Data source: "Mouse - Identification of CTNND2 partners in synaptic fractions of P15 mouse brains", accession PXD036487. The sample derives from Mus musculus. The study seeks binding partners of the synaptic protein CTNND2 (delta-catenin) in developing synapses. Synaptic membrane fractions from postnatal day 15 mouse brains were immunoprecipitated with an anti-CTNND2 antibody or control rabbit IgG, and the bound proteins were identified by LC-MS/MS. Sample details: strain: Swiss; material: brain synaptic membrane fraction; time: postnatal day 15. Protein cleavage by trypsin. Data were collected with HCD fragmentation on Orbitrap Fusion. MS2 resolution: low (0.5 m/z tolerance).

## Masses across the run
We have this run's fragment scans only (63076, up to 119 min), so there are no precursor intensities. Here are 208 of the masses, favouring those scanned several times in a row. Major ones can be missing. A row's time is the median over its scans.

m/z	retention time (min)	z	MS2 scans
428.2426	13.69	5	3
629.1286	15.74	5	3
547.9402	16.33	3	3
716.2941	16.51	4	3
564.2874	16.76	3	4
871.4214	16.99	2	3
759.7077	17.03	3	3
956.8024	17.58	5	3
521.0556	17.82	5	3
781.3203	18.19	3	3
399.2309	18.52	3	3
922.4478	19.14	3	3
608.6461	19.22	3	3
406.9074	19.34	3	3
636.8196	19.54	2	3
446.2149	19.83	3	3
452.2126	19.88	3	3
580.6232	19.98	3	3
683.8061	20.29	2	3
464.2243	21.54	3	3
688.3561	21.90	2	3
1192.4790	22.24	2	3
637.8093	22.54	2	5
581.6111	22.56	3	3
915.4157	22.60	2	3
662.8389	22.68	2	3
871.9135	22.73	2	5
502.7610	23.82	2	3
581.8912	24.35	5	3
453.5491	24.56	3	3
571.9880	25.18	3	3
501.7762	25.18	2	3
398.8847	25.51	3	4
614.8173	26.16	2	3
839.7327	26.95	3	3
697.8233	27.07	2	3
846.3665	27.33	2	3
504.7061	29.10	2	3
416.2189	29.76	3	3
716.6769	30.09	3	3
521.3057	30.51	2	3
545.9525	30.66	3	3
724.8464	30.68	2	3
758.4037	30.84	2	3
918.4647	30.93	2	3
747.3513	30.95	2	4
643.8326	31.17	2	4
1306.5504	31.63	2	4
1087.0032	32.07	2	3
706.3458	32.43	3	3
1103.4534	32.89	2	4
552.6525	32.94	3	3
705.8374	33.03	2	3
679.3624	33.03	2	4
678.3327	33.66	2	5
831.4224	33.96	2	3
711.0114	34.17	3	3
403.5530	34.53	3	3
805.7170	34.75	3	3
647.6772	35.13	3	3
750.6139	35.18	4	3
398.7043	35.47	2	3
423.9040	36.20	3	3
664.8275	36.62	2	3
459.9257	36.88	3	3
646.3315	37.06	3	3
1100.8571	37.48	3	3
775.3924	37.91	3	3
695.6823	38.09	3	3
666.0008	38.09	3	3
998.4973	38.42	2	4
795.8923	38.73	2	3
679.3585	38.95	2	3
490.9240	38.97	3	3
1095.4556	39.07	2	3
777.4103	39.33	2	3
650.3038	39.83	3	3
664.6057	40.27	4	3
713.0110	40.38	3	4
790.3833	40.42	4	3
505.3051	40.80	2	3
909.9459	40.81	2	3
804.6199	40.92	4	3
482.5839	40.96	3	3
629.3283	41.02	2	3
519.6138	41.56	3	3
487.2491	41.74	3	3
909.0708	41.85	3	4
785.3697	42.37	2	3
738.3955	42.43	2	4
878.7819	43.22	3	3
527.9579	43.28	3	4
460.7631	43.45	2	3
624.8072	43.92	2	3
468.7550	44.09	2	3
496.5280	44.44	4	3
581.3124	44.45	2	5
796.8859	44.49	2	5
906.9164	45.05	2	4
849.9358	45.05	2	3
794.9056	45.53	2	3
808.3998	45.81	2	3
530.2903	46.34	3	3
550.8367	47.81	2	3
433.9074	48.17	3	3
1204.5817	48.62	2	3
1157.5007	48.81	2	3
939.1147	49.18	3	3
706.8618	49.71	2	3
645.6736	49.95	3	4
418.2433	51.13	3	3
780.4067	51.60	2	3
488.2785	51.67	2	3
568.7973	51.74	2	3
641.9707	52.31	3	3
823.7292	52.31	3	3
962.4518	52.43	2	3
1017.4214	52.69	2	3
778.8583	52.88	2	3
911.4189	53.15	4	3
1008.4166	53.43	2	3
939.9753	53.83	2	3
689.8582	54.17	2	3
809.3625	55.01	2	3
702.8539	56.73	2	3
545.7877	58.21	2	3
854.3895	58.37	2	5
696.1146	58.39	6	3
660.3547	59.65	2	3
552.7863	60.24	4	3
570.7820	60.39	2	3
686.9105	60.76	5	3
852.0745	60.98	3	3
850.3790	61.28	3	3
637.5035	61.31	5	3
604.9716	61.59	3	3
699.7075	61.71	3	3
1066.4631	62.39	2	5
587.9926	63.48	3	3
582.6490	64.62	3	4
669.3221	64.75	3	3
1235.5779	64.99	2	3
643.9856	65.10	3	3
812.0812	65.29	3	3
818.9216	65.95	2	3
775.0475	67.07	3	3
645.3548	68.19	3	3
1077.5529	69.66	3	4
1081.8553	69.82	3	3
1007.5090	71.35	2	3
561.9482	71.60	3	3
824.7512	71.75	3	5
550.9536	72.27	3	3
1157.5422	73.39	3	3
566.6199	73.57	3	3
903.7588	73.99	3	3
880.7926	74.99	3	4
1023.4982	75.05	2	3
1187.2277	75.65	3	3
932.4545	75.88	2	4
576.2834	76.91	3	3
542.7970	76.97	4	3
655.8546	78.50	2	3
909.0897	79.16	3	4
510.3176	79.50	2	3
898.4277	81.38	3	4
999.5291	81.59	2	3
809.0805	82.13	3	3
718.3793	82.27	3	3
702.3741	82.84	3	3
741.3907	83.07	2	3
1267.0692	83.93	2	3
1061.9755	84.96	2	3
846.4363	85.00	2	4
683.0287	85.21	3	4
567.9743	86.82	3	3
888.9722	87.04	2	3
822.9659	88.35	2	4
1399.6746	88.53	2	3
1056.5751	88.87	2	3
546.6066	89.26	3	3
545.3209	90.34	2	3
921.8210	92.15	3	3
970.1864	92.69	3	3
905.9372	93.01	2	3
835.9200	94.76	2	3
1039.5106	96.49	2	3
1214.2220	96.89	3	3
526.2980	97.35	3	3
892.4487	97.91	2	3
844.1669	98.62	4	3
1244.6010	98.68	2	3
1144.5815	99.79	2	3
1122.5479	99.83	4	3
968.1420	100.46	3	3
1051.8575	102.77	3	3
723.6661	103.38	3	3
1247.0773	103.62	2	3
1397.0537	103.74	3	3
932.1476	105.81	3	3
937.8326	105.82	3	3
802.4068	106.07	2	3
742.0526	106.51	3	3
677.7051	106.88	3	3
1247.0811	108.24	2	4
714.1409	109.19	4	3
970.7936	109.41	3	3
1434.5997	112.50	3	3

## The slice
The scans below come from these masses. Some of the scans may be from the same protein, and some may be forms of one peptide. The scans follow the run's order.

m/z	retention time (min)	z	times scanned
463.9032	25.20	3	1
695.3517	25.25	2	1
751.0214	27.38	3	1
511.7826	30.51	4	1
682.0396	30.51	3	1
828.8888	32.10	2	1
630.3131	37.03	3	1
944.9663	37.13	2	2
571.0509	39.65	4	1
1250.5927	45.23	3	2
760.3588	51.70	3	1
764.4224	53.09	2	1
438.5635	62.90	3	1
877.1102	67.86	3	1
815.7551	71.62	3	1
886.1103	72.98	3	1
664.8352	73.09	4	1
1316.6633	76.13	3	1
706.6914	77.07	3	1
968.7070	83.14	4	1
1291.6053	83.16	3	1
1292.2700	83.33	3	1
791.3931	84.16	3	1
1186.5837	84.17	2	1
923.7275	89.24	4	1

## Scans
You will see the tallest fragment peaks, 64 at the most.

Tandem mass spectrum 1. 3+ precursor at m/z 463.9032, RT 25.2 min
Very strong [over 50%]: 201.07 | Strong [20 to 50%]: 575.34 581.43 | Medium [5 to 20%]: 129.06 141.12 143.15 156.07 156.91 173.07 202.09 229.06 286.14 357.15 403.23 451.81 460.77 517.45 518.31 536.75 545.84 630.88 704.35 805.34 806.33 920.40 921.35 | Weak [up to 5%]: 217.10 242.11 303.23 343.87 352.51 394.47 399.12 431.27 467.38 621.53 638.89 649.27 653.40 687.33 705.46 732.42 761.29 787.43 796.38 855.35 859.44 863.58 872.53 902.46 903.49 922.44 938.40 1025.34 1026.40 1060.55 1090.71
Candidate: DIAGLDTEGSKQR (very strong, 99%)
Assigned peaks: a2 (201.07); y11^2 (581.43); y5 (575.34); y10^2 (545.84); b2 (229.06); y8 (920.40); y7 (805.34); y8^2 (460.77); y7^2 (403.23); y6 (704.35); y9^2 (517.45); y8-H2O^2 (451.81); y4 (518.31); y8 iso1 (921.35); y10-H2O^2 (536.75); b4 (357.15); y2-NH3 (286.14); y7 iso1 (806.33); y2 (303.23); y6 iso1 (705.46); b8-H2O^2 (399.12); y3 (431.27); y8-H2O (902.46); y6-NH3 (687.33)

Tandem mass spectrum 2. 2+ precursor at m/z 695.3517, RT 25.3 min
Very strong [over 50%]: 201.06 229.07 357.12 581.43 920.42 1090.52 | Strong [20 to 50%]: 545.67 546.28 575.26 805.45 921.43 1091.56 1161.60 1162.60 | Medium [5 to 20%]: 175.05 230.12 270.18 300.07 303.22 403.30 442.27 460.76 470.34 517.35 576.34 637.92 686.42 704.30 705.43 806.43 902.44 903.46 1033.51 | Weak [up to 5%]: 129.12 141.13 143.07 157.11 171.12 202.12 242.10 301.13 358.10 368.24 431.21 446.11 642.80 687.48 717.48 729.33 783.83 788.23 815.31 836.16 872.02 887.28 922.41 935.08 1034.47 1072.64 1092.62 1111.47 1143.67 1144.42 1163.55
Same neutral mass as scan 1, at another charge and at about the same time. The peaks in common include scan 1's y6, y7, y7^2, y8, y8^2, y9^2, y10^2 and y11^2.
Candidate: DIAGLDTEGSKQR (very strong, 99%)
Assigned peaks: y11^2 (581.43); a2 (201.06); y8 (920.42); b2 (229.07); y10 (1090.52); b4 (357.12); y11 (1161.60); y8 iso1 (921.43); y7 (805.45); y10 iso1 (1091.56); y11 iso1 (1162.60); y10^2 (545.67); y5 (575.26); y9^2 (517.35); y6 (704.30); y9 (1033.51); y12^2 (637.92); b3 (300.07); y8^2 (460.76); y7 iso1 (806.43); y5 iso1 (576.34); a5 (442.27); y8-NH3 (903.46); y7^2 (403.30); y1 (175.05); y2 (303.22); y8-H2O (902.44); b5 (470.34); y6 iso1 (705.43); y3 (431.21); y9 iso1 (1034.47); y10-H2O (1072.64); b4 iso1 (358.10); y1-H2O (157.11); b8 (815.31)

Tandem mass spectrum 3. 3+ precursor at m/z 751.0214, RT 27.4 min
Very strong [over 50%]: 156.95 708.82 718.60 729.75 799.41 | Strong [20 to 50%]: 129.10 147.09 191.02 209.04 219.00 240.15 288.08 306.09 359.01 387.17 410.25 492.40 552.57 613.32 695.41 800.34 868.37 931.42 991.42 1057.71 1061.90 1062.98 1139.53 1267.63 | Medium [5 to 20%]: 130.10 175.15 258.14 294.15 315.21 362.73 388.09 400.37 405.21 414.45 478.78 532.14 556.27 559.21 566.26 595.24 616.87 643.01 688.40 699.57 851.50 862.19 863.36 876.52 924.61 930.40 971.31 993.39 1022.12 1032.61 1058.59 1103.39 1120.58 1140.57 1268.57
Candidate: HAEEKFIEFEDSQEQEKK (very strong, 98%)
Assigned peaks: y1-H2O (129.10); y17^2 (1057.71); b2 (209.04); y8 (991.42); y10 (1267.63); b2-H2O (191.02); y1 (147.09); y16^2 (1022.12); y2-NH3 (258.14); y7 (876.52); b15^3 (616.87); b14-H2O^2 (851.50); b9^2 (566.26); y10 iso1 (1268.57); b11^2 (688.40); b15^2 (924.61); y4 (532.14); b5 (595.24); y9 (1120.58)

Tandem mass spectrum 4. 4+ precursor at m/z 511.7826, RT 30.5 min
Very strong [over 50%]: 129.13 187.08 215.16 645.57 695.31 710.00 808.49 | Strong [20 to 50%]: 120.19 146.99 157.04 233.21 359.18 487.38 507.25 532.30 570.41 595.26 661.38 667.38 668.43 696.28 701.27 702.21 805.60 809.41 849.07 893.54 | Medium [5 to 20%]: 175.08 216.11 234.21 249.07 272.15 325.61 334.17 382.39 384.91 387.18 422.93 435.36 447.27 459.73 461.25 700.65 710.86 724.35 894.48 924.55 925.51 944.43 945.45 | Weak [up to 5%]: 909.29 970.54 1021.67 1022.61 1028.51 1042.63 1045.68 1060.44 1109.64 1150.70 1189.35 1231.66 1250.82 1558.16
Candidate: LFSSSSNATKKPEPPVNLK (very strong, 99%)
Assigned peaks: y1-H2O (129.13); a2 (233.21); y6 (667.38); y1 (146.99); imm. F (120.19); prec-H2O^4 (507.25); y8 (893.54); y5 (570.41); y15^2 (805.60); y12^2 (661.38); y16^2 (849.07); b11^3 (384.91); y6^2 (334.17); b4 (435.36); y8 iso1 (894.48); y8^2 (447.27); y9 (1021.67); y11 (1250.82); b12-NH3 (1231.66)

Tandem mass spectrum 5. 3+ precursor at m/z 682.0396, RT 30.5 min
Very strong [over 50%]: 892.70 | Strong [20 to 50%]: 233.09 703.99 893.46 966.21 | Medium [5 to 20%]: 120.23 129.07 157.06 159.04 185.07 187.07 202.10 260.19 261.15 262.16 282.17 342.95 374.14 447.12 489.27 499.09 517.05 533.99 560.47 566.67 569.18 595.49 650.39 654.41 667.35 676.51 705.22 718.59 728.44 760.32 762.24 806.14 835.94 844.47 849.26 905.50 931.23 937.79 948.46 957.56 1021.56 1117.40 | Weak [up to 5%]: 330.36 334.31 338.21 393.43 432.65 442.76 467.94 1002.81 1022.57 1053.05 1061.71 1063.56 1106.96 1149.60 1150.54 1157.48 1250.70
Same neutral mass as scan 4, in a different charge state and at about the same time. The peaks in common include scan 4's y6, y6^2, y9, y11 and y16^2.
Candidate: LFSSSSNATKKPEPPVNLK (very strong, 99%)
Assigned peaks: y17^2 (892.70); a2 (233.09); y18^2 (966.21); y6 (667.35); y16^2 (849.26); b2 (261.15); b16^2 (835.94); y6-NH3 (650.39); y1-H2O (129.07); y14^2 (762.24); y9 (1021.56); imm. F (120.23); y2 (260.19); y13^2 (718.59); y3 (374.14); y9 iso1 (1022.57); y6^2 (334.31); y10 (1149.60); y11 (1250.70); y10 iso1 (1150.54)

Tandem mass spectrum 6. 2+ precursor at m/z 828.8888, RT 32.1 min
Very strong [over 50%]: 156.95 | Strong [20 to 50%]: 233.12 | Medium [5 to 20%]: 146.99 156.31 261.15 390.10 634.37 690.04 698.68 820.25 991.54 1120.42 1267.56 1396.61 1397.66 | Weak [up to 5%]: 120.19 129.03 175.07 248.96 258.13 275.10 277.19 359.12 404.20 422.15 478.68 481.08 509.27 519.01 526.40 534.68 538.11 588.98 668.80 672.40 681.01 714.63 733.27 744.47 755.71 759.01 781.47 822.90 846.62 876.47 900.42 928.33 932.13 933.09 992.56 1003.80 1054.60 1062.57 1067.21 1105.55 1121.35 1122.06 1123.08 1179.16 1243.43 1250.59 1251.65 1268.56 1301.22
Relative to scan 3, the neutral mass is about 594.28 Da lighter. Recurring here: scan 3's y1, y7, y8, y9 and y10.
Candidate: FIEFEDSQEQEKK (very strong, 99%)
Assigned peaks: a2 (233.12); y10 (1267.56); b2 (261.15); y11 (1396.61); y10^2 (634.37); b3 (390.10); y8 (991.54); y9 (1120.42); y1 (146.99); y7 (876.47); y10 iso1 (1268.56); y2 (275.10); y1-H2O (129.03); y9 iso1 (1121.35); y2-NH3 (258.13); y8 iso1 (992.56); b6 (781.47); y10-NH3 (1250.59); a4 (509.27); y10-NH3 iso1 (1251.65); y3 (404.20)

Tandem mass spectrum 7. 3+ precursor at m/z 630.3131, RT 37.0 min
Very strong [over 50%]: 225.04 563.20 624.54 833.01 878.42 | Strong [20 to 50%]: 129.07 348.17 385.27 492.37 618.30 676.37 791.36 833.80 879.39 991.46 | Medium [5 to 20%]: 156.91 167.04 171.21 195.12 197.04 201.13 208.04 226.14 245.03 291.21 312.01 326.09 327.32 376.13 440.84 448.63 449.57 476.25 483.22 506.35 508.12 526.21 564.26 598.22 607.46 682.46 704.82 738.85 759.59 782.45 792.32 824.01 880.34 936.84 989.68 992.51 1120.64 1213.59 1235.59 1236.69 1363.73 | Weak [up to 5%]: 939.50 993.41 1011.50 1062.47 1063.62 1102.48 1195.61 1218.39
Candidate: SHTSLKDELSDISQGGSK (very strong, 99%)
Assigned peaks: b2 (225.04); y16^2 (833.01); y9 (878.42); prec-H2O^3 (624.54); y6 (563.20); y1-H2O (129.07); y7 (676.37); y4 (348.17); y8 (791.36); y9 iso1 (879.39); b7^2 (385.27); y12^2 (618.30); y10 (991.46); y13^2 (682.46); y15^2 (782.45); a2 (197.04); b11-H2O^2 (598.22); b11^2 (607.46); b3 (326.09); y16-H2O^2 (824.01); b5 (526.21); b9^2 (506.35); y14^2 (738.85); y12 (1235.59); y8 iso1 (792.32); b5-H2O (508.12); y6 iso1 (564.26); y12 iso1 (1236.69); y11 (1120.64); y3 (291.21); y5 (476.25); y10 iso1 (992.51); b11 (1213.59); y13 (1363.73); b11-H2O (1195.61); y11-H2O (1102.48); b9 (1011.50)

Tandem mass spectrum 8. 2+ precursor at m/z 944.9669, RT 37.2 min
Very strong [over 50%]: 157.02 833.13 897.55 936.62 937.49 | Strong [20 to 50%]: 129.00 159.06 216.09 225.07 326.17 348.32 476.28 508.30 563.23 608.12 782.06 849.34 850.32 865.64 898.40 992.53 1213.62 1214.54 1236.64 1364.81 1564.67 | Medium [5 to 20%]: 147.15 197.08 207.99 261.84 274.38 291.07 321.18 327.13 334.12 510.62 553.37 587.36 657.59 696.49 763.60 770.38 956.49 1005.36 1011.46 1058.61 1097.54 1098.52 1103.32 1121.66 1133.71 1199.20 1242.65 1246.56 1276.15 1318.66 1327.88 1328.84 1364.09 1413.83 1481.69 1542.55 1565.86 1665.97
The same neutral mass as scan 7, at another charge and at about the same time. Shared peaks include scan 7's b3, b9, b11, y3, y4, y5, y6 and y16^2.
Candidate: SHTSLKDELSDISQGGSK (very strong, 99%)
Assigned peaks: y16^2 (833.13); b2 (225.07); y4 (348.32); b3 (326.17); b11 (1213.62); b5-H2O (508.30); y6 (563.23); y2-H2O (216.09); b11 iso1 (1214.54); y5 (476.28); b13 (1413.83); b9 (1011.46); y3 (291.07); y1 (147.15); a2 (197.08)

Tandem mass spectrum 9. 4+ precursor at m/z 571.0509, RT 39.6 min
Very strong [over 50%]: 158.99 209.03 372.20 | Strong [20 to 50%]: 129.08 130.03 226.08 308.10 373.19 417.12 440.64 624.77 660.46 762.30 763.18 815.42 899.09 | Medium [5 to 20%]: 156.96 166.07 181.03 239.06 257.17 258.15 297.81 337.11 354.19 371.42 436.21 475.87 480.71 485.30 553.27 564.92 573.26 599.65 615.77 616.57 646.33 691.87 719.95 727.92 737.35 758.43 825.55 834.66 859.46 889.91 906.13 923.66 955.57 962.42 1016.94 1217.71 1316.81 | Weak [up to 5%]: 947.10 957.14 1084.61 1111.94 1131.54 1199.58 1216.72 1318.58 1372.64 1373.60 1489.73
Candidate: AHVQKEDGRVQAFGWSLPQK (very strong, 99%)
Assigned peaks: y3 (372.20); imm. W (158.99); b2 (209.03); b12^2 (660.46); b3 (308.10); y1-NH3 (130.03); b11^2 (624.77); b11^3 (417.12); b14^2 (762.30); y1-H2O (129.08); y7 (815.42); y3 iso1 (373.19); b12^3 (440.64); b16^2 (899.09); b4 (436.21); a2 (181.03); y15^3 or y10-NH3^2 (573.26); y15^2 (859.46); y2-NH3 (258.15); y13^2 (737.35); b11-H2O^2 (615.77); b16-H2O^2 (889.91); y4 (485.30); y18^3 (691.87); y3-H2O (354.19); y6 (758.43); y16^2 (923.66); y2-H2O (257.17); b16^3 (599.65); b17^2 (955.57); y8 (962.42)

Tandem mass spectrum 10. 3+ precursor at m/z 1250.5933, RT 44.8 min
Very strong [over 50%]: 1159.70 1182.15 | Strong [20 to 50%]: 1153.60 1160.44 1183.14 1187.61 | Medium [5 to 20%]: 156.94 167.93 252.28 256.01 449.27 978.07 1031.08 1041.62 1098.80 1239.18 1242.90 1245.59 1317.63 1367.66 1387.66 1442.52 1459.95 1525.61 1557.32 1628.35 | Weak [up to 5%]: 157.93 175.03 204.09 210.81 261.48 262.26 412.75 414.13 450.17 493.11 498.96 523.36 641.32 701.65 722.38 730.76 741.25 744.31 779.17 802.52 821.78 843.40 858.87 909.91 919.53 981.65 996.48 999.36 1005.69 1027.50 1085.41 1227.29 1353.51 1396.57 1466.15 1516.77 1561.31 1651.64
Candidate: ATTPASTANSDVSAIPPDTPSKEDNEGFVKGTDTSNK (strong, 90%)
Assigned peaks: y22^2 (1182.15); y34^3 (1159.70); y11 (1153.60); y35-H2O^3 or y35-NH3^3 (1187.61); y29^2 (1525.61); y25^2 (1317.63); y4 (449.27); b15 (1387.66); y7 (722.38); y13 (1396.57); y19^2 (1027.50); b11-H2O (999.36)

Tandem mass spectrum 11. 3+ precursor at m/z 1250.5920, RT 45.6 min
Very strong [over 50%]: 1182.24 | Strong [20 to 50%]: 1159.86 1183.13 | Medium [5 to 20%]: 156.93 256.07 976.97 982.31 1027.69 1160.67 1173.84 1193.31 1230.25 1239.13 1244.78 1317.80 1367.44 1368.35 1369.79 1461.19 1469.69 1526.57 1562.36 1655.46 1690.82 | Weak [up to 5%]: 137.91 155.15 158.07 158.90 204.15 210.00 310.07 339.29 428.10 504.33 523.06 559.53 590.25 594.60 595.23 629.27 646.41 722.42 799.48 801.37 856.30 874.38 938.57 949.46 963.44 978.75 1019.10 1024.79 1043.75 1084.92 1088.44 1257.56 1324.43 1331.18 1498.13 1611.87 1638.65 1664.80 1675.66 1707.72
Same precursor as scan 10. Shared peaks include that scan's y7, y19^2, y22^2, y25^2 and y34^3.
Candidate: ATTPASTANSDVSAIPPDTPSKEDNEGFVKGTDTSNK (weak, 60%)
Assigned peaks: y22^2 (1182.24); y34^3 (1159.86); y18^2 (976.97); y35^3 (1193.31); prec-H2O^3 (1244.78); y25^2 (1317.80); b15-H2O (1369.79); b3-H2O (256.07); y26^2 (1367.44); y19^2 (1027.69); y7 (722.42); y9 (949.46); y20^2 (1084.92); b14-NH3 (1257.56); a10 (874.38); b2-H2O (155.15)

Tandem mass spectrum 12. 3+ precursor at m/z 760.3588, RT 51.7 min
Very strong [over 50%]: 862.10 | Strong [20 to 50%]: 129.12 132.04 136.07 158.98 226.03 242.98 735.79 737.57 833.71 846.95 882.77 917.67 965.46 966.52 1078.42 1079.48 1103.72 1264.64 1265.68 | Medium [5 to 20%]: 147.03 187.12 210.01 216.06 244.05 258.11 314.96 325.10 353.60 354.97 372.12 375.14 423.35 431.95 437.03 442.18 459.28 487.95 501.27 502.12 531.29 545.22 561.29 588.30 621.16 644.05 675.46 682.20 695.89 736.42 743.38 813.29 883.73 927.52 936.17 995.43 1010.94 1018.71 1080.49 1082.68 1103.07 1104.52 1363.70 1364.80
Candidate: NQEELSSQVWICTSTHSTTK (very strong, 99%)
Assigned peaks: y8 (862.10); imm. W (158.98); y11 (1264.64); y10 (1078.42); y11 iso1 (1265.68); y9 (965.46); b2-NH3 (226.03); y9 iso1 (966.52); y10 iso1 (1079.48); y15^2 (833.71); y1-H2O (129.12); b2 (242.98); b3 (372.12); y1 (147.03); y7-H2O (743.38); b4 (501.27); y12 (1363.70); y8^2 (431.95); y12^2 (682.20)

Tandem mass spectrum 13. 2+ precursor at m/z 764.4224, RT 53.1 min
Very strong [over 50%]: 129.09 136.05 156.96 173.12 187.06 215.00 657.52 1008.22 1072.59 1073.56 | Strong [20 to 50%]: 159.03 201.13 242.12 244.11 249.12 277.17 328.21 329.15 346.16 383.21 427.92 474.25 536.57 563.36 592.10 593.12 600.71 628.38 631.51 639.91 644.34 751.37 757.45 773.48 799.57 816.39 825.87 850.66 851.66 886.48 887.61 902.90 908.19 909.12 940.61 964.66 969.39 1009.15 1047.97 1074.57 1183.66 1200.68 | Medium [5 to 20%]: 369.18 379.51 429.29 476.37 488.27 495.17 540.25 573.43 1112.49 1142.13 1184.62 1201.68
Candidate: DVLQGELEAVKQAK (very strong, 99%)
Assigned peaks: b2 (215.00); a2 (187.06); y10 (1072.59); y12^2 (657.52); y10 iso1 (1073.56); y1-H2O (129.09); y6 (644.34); y4 (474.25); y8 (886.48); y3 (346.16); b3 (328.21); y7 (773.48); y11^2 (600.71); y11 (1200.68); y8 iso1 (887.61); y11-NH3 (1183.66); y11 iso1 (1201.68); b5-H2O (495.17); y5 (573.43); y11-NH3 iso1 (1184.62)

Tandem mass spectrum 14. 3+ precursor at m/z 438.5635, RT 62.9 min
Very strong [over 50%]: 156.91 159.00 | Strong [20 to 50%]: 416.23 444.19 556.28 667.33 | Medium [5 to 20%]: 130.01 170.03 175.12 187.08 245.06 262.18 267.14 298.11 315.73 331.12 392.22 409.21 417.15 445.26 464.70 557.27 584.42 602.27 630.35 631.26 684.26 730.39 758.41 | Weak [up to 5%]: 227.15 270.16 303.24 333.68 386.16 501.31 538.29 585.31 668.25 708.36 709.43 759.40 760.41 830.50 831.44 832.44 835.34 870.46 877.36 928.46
Candidate: RSSIWQFFSR (very strong, 99%)
Assigned peaks: imm. W (159.00); a4 (416.23); b4 (444.19); y4 (556.28); y5-NH3 (667.33); y3 (409.21); b3 (331.12); y5 (684.26); y1 (175.12); b5 (630.35); y2 (262.18); y2-NH3 (245.06); y4 iso1 (557.27); b6 (758.41); b4 iso1 (445.26); b5^2 (315.73); y3-NH3 (392.22); b5 iso1 (631.26); y5-H2O^2 (333.68); y5-NH3 iso1 (668.25); b6 iso1 (759.40); b2-NH3 (227.15); a3 (303.24); y4-H2O (538.29); y6 (870.46)

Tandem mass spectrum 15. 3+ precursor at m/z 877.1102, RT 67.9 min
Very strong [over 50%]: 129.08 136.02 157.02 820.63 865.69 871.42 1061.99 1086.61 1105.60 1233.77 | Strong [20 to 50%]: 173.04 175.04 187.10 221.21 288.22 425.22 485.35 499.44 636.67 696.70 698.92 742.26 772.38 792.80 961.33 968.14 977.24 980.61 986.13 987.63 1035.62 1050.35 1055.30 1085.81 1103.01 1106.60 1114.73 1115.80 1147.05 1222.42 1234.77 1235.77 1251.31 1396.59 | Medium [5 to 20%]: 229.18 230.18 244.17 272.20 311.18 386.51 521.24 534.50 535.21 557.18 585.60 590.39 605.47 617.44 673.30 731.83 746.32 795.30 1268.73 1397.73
Candidate: TRDGGSVVGASVFYKDIAGLDTEGSK (very strong, 99%)
Assigned peaks: prec-H2O^3 (871.42); y11 (1105.60); imm. Y (136.02); y12 or b13 (1233.77); b16^2 (820.63); b12 (1086.61); y1-H2O (129.08); y16^2 (865.69); b11 (987.63); b21^2 (1055.30); b14 or y13 (1396.59); y11 iso1 (1106.60); y13^2 or b14^2 (698.92); b8 or y14^2 (772.38); b3^2 (187.10); a2 (230.18); b5^2 (244.17); b7 (673.30); b13^2 or y12^2 (617.44); y5 (521.24)

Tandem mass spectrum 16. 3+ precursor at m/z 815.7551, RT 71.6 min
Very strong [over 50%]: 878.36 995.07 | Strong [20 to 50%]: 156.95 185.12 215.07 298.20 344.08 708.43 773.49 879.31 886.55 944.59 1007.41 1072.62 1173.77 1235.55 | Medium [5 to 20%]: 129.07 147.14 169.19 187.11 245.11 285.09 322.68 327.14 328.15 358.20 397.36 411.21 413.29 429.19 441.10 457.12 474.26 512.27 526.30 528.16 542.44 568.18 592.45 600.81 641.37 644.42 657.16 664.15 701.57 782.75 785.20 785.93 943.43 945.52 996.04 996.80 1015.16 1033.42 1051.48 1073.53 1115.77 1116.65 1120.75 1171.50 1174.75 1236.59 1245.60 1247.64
Against scan 13, this peptide measures about 917.41 Da heavier. Shared peaks include that scan's y4, y6, y7, y8, y10, y11^2 and y12^2. Moved by the same mass: scan 13's b3 to 1245.60 (b11 here).
Candidate: VDELTCEKDVLQGELEAVKQAK (very strong, 99%)
Assigned peaks: y18^2 (995.07); b2 (215.07); b3 (344.08); y17^2 (944.59); y10 (1072.62); y7 (773.49); y21^2 (1173.77); y8 (886.55); a2 (187.11); y1-H2O (129.07); y6 (644.42); y10 iso1 (1073.53); b9 (1033.42); y4 (474.26); y19^2 (1051.48); y19^3 (701.57); y1 (147.14); b11 (1245.60); y11^2 (600.81); y6^2 (322.68); y12^2 (657.16)

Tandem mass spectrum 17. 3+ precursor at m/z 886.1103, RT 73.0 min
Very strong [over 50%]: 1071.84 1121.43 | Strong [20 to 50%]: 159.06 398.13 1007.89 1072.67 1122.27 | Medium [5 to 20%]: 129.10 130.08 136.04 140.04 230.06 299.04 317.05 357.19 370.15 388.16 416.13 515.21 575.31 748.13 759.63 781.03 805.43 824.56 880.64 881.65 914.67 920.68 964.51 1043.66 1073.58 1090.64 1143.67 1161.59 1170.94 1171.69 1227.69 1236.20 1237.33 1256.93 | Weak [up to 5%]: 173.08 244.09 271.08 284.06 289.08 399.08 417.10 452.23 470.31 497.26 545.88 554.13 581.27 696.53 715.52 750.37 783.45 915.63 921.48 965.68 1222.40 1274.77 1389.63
Relative to scan 2, the neutral mass is about 1266.62 Da heavier. Recurring here: that scan's y5, y7, y10, y10^2, y11 and y11^2.
Candidate: DGGSVVGASVFYKDIAGLDTEGSKQR (very strong, 99%)
Assigned peaks: y20^2 (1071.84); y21^2 or b12-H2O (1121.43); b4^2 (159.06); b5-H2O (398.13); y18^2 (1007.89); b4-H2O (299.04); b4 (317.05); b15^2 or y21^3 (748.13); y16^2 (914.67); imm. Y (136.04); y10 (1090.64); b5 (416.13); y11 (1161.59); y22^2 (1170.94); y7 (805.43); b3 (230.06); y11-H2O (1143.67); y5 (575.31); a5 (388.16); b6 (515.21); y14^2 (759.63); y13 (1389.63); y14-H2O^2 (750.37); b5-H2O iso1 (399.08); b2 (173.08); y12 (1274.77); y11^2 (581.27); b6-H2O (497.26); b5 iso1 (417.10); a4 (289.08); y10^2 (545.88)

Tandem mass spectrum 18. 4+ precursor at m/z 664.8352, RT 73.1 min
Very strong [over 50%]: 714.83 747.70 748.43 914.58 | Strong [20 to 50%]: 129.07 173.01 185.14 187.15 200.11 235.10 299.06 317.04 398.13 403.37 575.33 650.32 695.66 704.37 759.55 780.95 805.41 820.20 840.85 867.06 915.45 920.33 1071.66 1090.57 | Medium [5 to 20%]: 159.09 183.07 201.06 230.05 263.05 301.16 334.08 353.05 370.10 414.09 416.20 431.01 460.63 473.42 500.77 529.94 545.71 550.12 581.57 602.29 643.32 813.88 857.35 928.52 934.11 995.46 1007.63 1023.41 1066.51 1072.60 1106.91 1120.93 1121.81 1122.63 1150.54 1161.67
The same neutral mass as scan 17, at another charge and at about the same time. The peaks in common include that scan's y5, y7, y10, y11, y14^2, y16^2, y18^2 and y20^2.
Candidate: DGGSVVGASVFYKDIAGLDTEGSKQR (very strong, 99%)
Assigned peaks: y20^3 (714.83); y16^2 (914.58); b15^2 (748.43); b4-H2O (299.06); b2 (173.01); y20^2 (1071.66); y7 (805.41); y22^3 (780.95); y13^2 or y19^3 (695.66); y14^2 (759.55); y5 (575.33); b5-H2O (398.13); y7^2 (403.37); y8 (920.33); y10 (1090.57); y6 (704.37); b4 (317.04); y15^2 (840.85); b3 (230.05); y11 (1161.67); y18^2 (1007.63); b5 (416.20); b8 (643.32); y21^2 (1120.93)

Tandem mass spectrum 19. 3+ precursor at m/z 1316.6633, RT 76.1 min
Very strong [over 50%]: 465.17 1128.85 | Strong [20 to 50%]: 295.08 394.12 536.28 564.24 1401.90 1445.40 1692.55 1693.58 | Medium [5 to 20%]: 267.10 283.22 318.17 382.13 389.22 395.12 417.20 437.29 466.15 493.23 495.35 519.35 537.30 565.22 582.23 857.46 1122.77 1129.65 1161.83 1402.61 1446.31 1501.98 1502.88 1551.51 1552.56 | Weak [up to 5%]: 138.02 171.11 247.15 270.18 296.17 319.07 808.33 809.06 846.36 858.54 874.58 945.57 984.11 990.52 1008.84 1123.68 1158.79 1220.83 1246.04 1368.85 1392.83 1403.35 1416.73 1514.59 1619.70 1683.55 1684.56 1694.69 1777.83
Candidate: FFVAVPGQVISPQSSSGGADLTADKAGSSAQEPSSQTPLK via the M+1 peak (strong, 90%)
Assigned peaks: y35^3 (1128.85); b4 (465.17); y35^2 (1692.55); b3 (394.12); y29^2 (1401.90); b5 (564.24); y30^2 (1445.40); a5 (536.28); b2 (295.08); y36^3 (1161.83); b4 iso1 (466.15); y35-H2O^3 or y35-NH3^3 (1122.77); y31^2 (1501.98); y8 (857.46); a2 (267.10); b3 iso1 (395.12); y32^2 (1551.51); b5 iso1 (565.22); y14 (1416.73); b8 (846.36); y29-H2O^2 (1392.83); b9 (945.57); y24^2 (1158.79); y8 iso1 (858.54); y26^2 (1246.04)

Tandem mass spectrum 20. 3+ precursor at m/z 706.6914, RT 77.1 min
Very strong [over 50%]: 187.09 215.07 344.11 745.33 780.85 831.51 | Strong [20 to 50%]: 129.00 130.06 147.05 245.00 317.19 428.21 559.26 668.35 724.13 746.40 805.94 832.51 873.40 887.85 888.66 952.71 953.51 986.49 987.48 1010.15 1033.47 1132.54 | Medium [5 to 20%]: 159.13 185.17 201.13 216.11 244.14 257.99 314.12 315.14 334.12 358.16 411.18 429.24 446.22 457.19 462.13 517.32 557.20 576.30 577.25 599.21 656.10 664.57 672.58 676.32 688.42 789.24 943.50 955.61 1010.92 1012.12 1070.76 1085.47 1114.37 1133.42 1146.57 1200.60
Relative to scan 16, this peptide measures about 327.19 Da lighter. Recurring here: scan 16's b2, b3, b9 and y1. Moved by the same mass, divided by the ion's charge: that scan's y6 to 317.19 (y3 here), y6^2 to 159.13 (y3^2 here), y7 to 446.22 (y4 here), y8 to 559.26 (y5 here), y10 to 745.33 (y7 here).
Candidate: VDELTCEKDVLQGELEAVK (very strong, 99%)
Assigned peaks: b2 (215.07); y7 (745.33); y14^2 or b14^2 (780.85); y15^2 (831.51); b3 (344.11); a2 (187.09); y18^2 (1010.15); y8 (873.40); b10 (1132.54); y16^2 (887.85); y17^2 (952.71); y1 (147.05); y1-H2O (129.00); y7 iso1 (746.40); y9 or b18^2 (986.49); y5 (559.26); b9 (1033.47); y3 (317.19); y4-H2O (428.21); b9^2 (517.32); y3^2 (159.13); y10 (1085.47); y6 (688.42); y11 (1200.60); y4 (446.22); b4 (457.19); b10 iso1 (1133.42)

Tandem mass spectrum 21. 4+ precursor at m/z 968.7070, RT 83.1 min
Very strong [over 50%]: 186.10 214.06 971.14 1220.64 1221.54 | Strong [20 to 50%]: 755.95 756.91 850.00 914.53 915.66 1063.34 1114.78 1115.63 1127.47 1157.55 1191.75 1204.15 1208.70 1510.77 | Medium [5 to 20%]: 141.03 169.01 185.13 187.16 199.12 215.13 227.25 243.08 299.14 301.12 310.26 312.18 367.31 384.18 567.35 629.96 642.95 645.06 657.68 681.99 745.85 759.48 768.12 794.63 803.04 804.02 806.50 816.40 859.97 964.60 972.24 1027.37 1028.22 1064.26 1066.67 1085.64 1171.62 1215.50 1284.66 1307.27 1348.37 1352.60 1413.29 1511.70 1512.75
Candidate: NVSTESGENEEKSEVQAIIESTPELDMDKDLSGYK (very strong, 98%)
Assigned peaks: y33^3 (1220.64); a2 (186.10); y17^2 (971.14); b2 (214.06); y13^2 (755.95); y30^3 (1114.78); y16^2 (914.53); y20^2 (1127.47); y13 (1510.77); y19^2 (1063.34); y31^3 (1157.55); y15^2 (850.00); y18^2 (1027.37); y13 iso1 (1511.70); y10 (1171.62); y11 or y23^2 (1284.66); y29^3 (1085.64); y14^2 (806.50); b4-H2O (384.18); y28^3 (1066.67); b3 (301.12); y2 (310.26); y25^2 (1413.29); y5 (567.35); y11^2 (642.95); y3 (367.31)

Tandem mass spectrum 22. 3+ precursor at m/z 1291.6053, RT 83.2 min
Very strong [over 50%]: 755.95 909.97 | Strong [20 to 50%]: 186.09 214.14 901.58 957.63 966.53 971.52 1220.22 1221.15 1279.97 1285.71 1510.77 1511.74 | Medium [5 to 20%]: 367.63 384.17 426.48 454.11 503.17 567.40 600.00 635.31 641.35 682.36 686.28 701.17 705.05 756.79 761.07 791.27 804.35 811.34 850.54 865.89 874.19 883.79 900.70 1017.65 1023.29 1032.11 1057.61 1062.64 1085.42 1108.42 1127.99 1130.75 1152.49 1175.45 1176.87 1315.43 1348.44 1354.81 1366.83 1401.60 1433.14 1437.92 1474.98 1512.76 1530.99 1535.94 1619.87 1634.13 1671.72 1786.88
Candidate: NVSTESGENEEKSEVQAIIESTPELDMDKDLSGYK via the M+1 peak (strong, 90%)
Assigned peaks: b17^2 (909.97); y13^2 (755.95); a2 (186.09); y13 (1510.77); b18^2 (966.53); y13 iso1 (1511.74); b18-H2O^2 (957.63); b2 (214.14); y5 (567.40); b19^2 (1023.29); b8 (804.35); b14^2 (761.07); y21^2 (1176.87); b15 (1619.87); b4-H2O (384.17); y30^2 (1671.72); y6 (682.36); y4 (454.11)

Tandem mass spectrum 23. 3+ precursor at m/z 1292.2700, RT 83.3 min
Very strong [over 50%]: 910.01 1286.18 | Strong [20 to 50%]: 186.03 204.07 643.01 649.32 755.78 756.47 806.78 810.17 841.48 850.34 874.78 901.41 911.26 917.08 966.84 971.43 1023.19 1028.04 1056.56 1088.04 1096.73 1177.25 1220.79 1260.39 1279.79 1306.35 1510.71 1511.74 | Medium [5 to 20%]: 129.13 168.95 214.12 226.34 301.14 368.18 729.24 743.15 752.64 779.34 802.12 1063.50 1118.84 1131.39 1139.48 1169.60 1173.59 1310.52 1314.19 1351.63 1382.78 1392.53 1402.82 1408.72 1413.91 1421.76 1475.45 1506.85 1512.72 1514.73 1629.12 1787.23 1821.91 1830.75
Candidate: NVSTESGEN[Deamidated]EEKSEVQAIIESTPELDMDKDLSGYK via the M+2 peak (weak, 45%) or NVSTESGENEEKSEVQAIIESTPELDMDKDLSGYK via the M+3 peak (very weak, 35%) or NVSTESGENEEKSEVQ[Deamidated]AIIESTPELDMDKDLSGYK via the M+2 peak (very weak, 10%)
A deamidated peptide is hard to tell from a heavier isotope of the unmodified one.
Assigned peaks for the first candidate: b17^2 (910.01); b18^2 (966.84); a2 (186.03); y33^3 (1220.79); y13^2 (755.78); b16^2 (874.78); y13 (1510.71); b17-H2O^2 or b9-H2O (901.41); y11^2 (643.01); b19^2 (1023.19); y7 (810.17); y17^2 (971.43); y9 (1056.56); b20^2 (1088.04); y19^2 (1063.50); b13 (1392.53); y32^2 (1787.23); b21^2 (1131.39); b32^3 (1169.60); b2 (214.12); b3 (301.14); b25^2 (1351.63); y33^2 (1830.75); y1-H2O (129.13)

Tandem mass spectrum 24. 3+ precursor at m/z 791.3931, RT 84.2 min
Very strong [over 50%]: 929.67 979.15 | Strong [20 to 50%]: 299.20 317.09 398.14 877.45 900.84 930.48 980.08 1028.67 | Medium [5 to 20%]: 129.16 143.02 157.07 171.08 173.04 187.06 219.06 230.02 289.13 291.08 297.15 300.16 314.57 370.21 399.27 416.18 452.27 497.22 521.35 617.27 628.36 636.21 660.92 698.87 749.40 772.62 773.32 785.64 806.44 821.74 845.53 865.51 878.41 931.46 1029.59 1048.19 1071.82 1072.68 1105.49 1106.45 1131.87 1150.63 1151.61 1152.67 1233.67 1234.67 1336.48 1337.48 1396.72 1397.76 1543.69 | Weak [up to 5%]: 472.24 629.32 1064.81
Compared with scan 15, the neutral mass is about 257.15 Da lighter. The peaks in common include that scan's y5, y11 and y16^2. Shifted by that mass: that scan's b7 to 416.18 (b5 here).
Candidate: DGGSVVGASVFYKDIAGLDTEGSK (very strong, 99%)
Assigned peaks: y18^2 (929.67); y19^2 (979.15); b4-H2O (299.20); y17^2 (900.84); b5-H2O (398.14); y9 (877.45); b4 (317.09); y20^2 (1028.67); y11 (1105.49); y8 (806.44); y16^2 (865.51); b5 (416.18); b3 (230.02); y13 (1396.72); y12 (1233.67); y5 (521.35); b2 (173.04); y3 (291.08); y9 iso1 (878.41); y12 iso1 (1234.67); y1-H2O (129.16); y14 (1543.69); y6 (636.21); a4 (289.13); b5-H2O iso1 (399.27); y12^2 (617.27); y11 iso1 (1106.45); prec-H2O^3 (785.64); y14^2 (772.62); b6-H2O (497.22); y13 iso1 (1397.76); y7 (749.40); y13^2 (698.87)

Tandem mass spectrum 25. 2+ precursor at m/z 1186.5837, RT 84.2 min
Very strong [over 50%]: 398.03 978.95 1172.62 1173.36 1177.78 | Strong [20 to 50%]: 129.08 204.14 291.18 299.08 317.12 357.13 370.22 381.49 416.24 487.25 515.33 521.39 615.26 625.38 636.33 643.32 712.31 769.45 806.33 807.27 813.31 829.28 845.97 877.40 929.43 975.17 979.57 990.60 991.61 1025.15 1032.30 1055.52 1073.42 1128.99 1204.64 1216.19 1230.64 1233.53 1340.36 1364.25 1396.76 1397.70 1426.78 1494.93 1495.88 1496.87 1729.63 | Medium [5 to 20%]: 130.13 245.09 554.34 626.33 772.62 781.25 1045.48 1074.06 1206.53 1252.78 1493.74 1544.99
The same neutral mass as scan 24, in a different charge state and at about the same time. Shared peaks include scan 24's y6, y8, y9, y12, y13, y14^2, y18^2 and y19^2.
Candidate: DGGSVVGASVFYKDIAGLDTEGSK (very strong, 99%)
Assigned peaks: prec-H2O^2 (1177.78); b5-H2O (398.03); y19^2 (978.95); y3 (291.18); y23^2 (1128.99); y18^2 (929.43); y5 (521.39); b9-H2O (712.31); b15 (1495.88); y12 (1233.53); b4 (317.12); a8 (615.26); a6 (487.25); y13 (1396.76); b6 (515.33); y9 (877.40); y10 (990.60); y1-H2O (129.08); y6 (636.33); b4-H2O (299.08); y8 (806.33); y13 iso1 (1397.70); b10 (829.28); b8 (643.32); b5 (416.24); b15 iso1 (1496.87); b8-H2O (625.38); y14^2 (772.62); b7-H2O (554.34)

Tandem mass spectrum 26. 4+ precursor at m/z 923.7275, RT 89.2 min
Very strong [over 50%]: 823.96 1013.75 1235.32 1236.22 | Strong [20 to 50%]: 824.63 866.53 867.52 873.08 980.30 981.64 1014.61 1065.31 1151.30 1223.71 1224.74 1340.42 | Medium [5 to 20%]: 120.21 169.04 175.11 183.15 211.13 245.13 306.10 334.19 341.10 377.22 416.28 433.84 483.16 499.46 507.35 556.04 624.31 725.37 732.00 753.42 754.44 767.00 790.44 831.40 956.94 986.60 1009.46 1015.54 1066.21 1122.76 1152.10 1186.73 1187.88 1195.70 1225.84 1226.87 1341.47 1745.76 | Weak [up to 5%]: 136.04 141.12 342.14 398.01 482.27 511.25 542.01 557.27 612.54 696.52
Candidate: ERPISLGIFPLPAGDGLLTPDTQKGGETPGSEQWK (very strong, 99%)
Assigned peaks: y24^2 (1235.32); b9 (1013.75); y24^3 (823.96); b8 (866.53); b11 (1223.71); b9 iso1 (1014.61); y22^2 (1151.30); y20^2 (1065.31); y26^2 (1340.42); y15^2 (824.63); y16^2 (873.08); b11 iso1 (1224.74); y18^2 (980.30); b10^2 (556.04); b7 (753.42); b8^2 (433.84); y7 (831.40); y23^2 (1186.73); b9^2 (507.35); imm. F (120.21); b7 iso1 (754.44); b7^2 (377.22); y14^2 (767.00); y7^2 (416.28); b11^2 (612.54)

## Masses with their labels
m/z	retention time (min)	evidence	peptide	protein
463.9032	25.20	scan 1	DIAGLDTEGSKQR	Spag9
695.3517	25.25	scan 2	DIAGLDTEGSKQR	Spag9
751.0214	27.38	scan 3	HAEEKFIEFEDSQEQEKK	Spag9
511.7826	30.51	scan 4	LFSSSSNATKKPEPPVNLK	Spag9
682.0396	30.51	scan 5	LFSSSSNATKKPEPPVNLK	Spag9
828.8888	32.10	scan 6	FIEFEDSQEQEKK	Spag9
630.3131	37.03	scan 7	SHTSLKDELSDISQGGSK	a variant or close relative of Spag9
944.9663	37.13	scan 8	SHTSLKDELSDISQGGSK	a variant or close relative of Spag9
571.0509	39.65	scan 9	AHVQKEDGRVQAFGWSLPQK	Spag9
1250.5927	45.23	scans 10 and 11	ATTPASTANSDVSAIPPDTPSKEDNEGFVKGTDTSNK	Spag9
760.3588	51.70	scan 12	NQEELSSQVWICTSTHSTTK	Spag9
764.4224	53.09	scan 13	DVLQGELEAVKQAK	Spag9
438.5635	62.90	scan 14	RSSIWQFFSR	Spag9
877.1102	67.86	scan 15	TRDGGSVVGASVFYKDIAGLDTEGSK	Spag9
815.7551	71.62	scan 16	VDELTCEKDVLQGELEAVKQAK	Spag9
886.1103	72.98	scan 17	DGGSVVGASVFYKDIAGLDTEGSKQR	Spag9
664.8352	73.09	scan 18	DGGSVVGASVFYKDIAGLDTEGSKQR	Spag9
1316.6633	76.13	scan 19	FFVAVPGQVISPQSSSGGADLTADKAGSSAQEPSSQTPLK via the M+1 peak	Spag9
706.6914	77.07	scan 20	VDELTCEKDVLQGELEAVK	Spag9
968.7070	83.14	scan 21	NVSTESGENEEKSEVQAIIESTPELDMDKDLSGYK	Spag9
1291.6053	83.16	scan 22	NVSTESGENEEKSEVQAIIESTPELDMDKDLSGYK via the M+1 peak	Spag9
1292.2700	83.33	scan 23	NVSTESGEN[Deamidated]EEKSEVQAIIESTPELDMDKDLSGYK via the M+2 peak (uncertain)	Spag9
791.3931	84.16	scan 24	DGGSVVGASVFYKDIAGLDTEGSK	Spag9
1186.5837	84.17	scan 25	DGGSVVGASVFYKDIAGLDTEGSK	Spag9
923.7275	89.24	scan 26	ERPISLGIFPLPAGDGLLTPDTQKGGETPGSEQWK	Spag9

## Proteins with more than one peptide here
- Scans 1, 2, 3, 4, 5, 6, 7, 8, 9, 10, 12, 13, 14, 15, 16, 17, 18, 19, 20, 21, 22, 23, 24, 25 and 26: 18 peptides of C-Jun-amino-terminal kinase-interacting protein 4 (Spag9, Q58A65) or of its close relatives. Scan 11 may belong here too.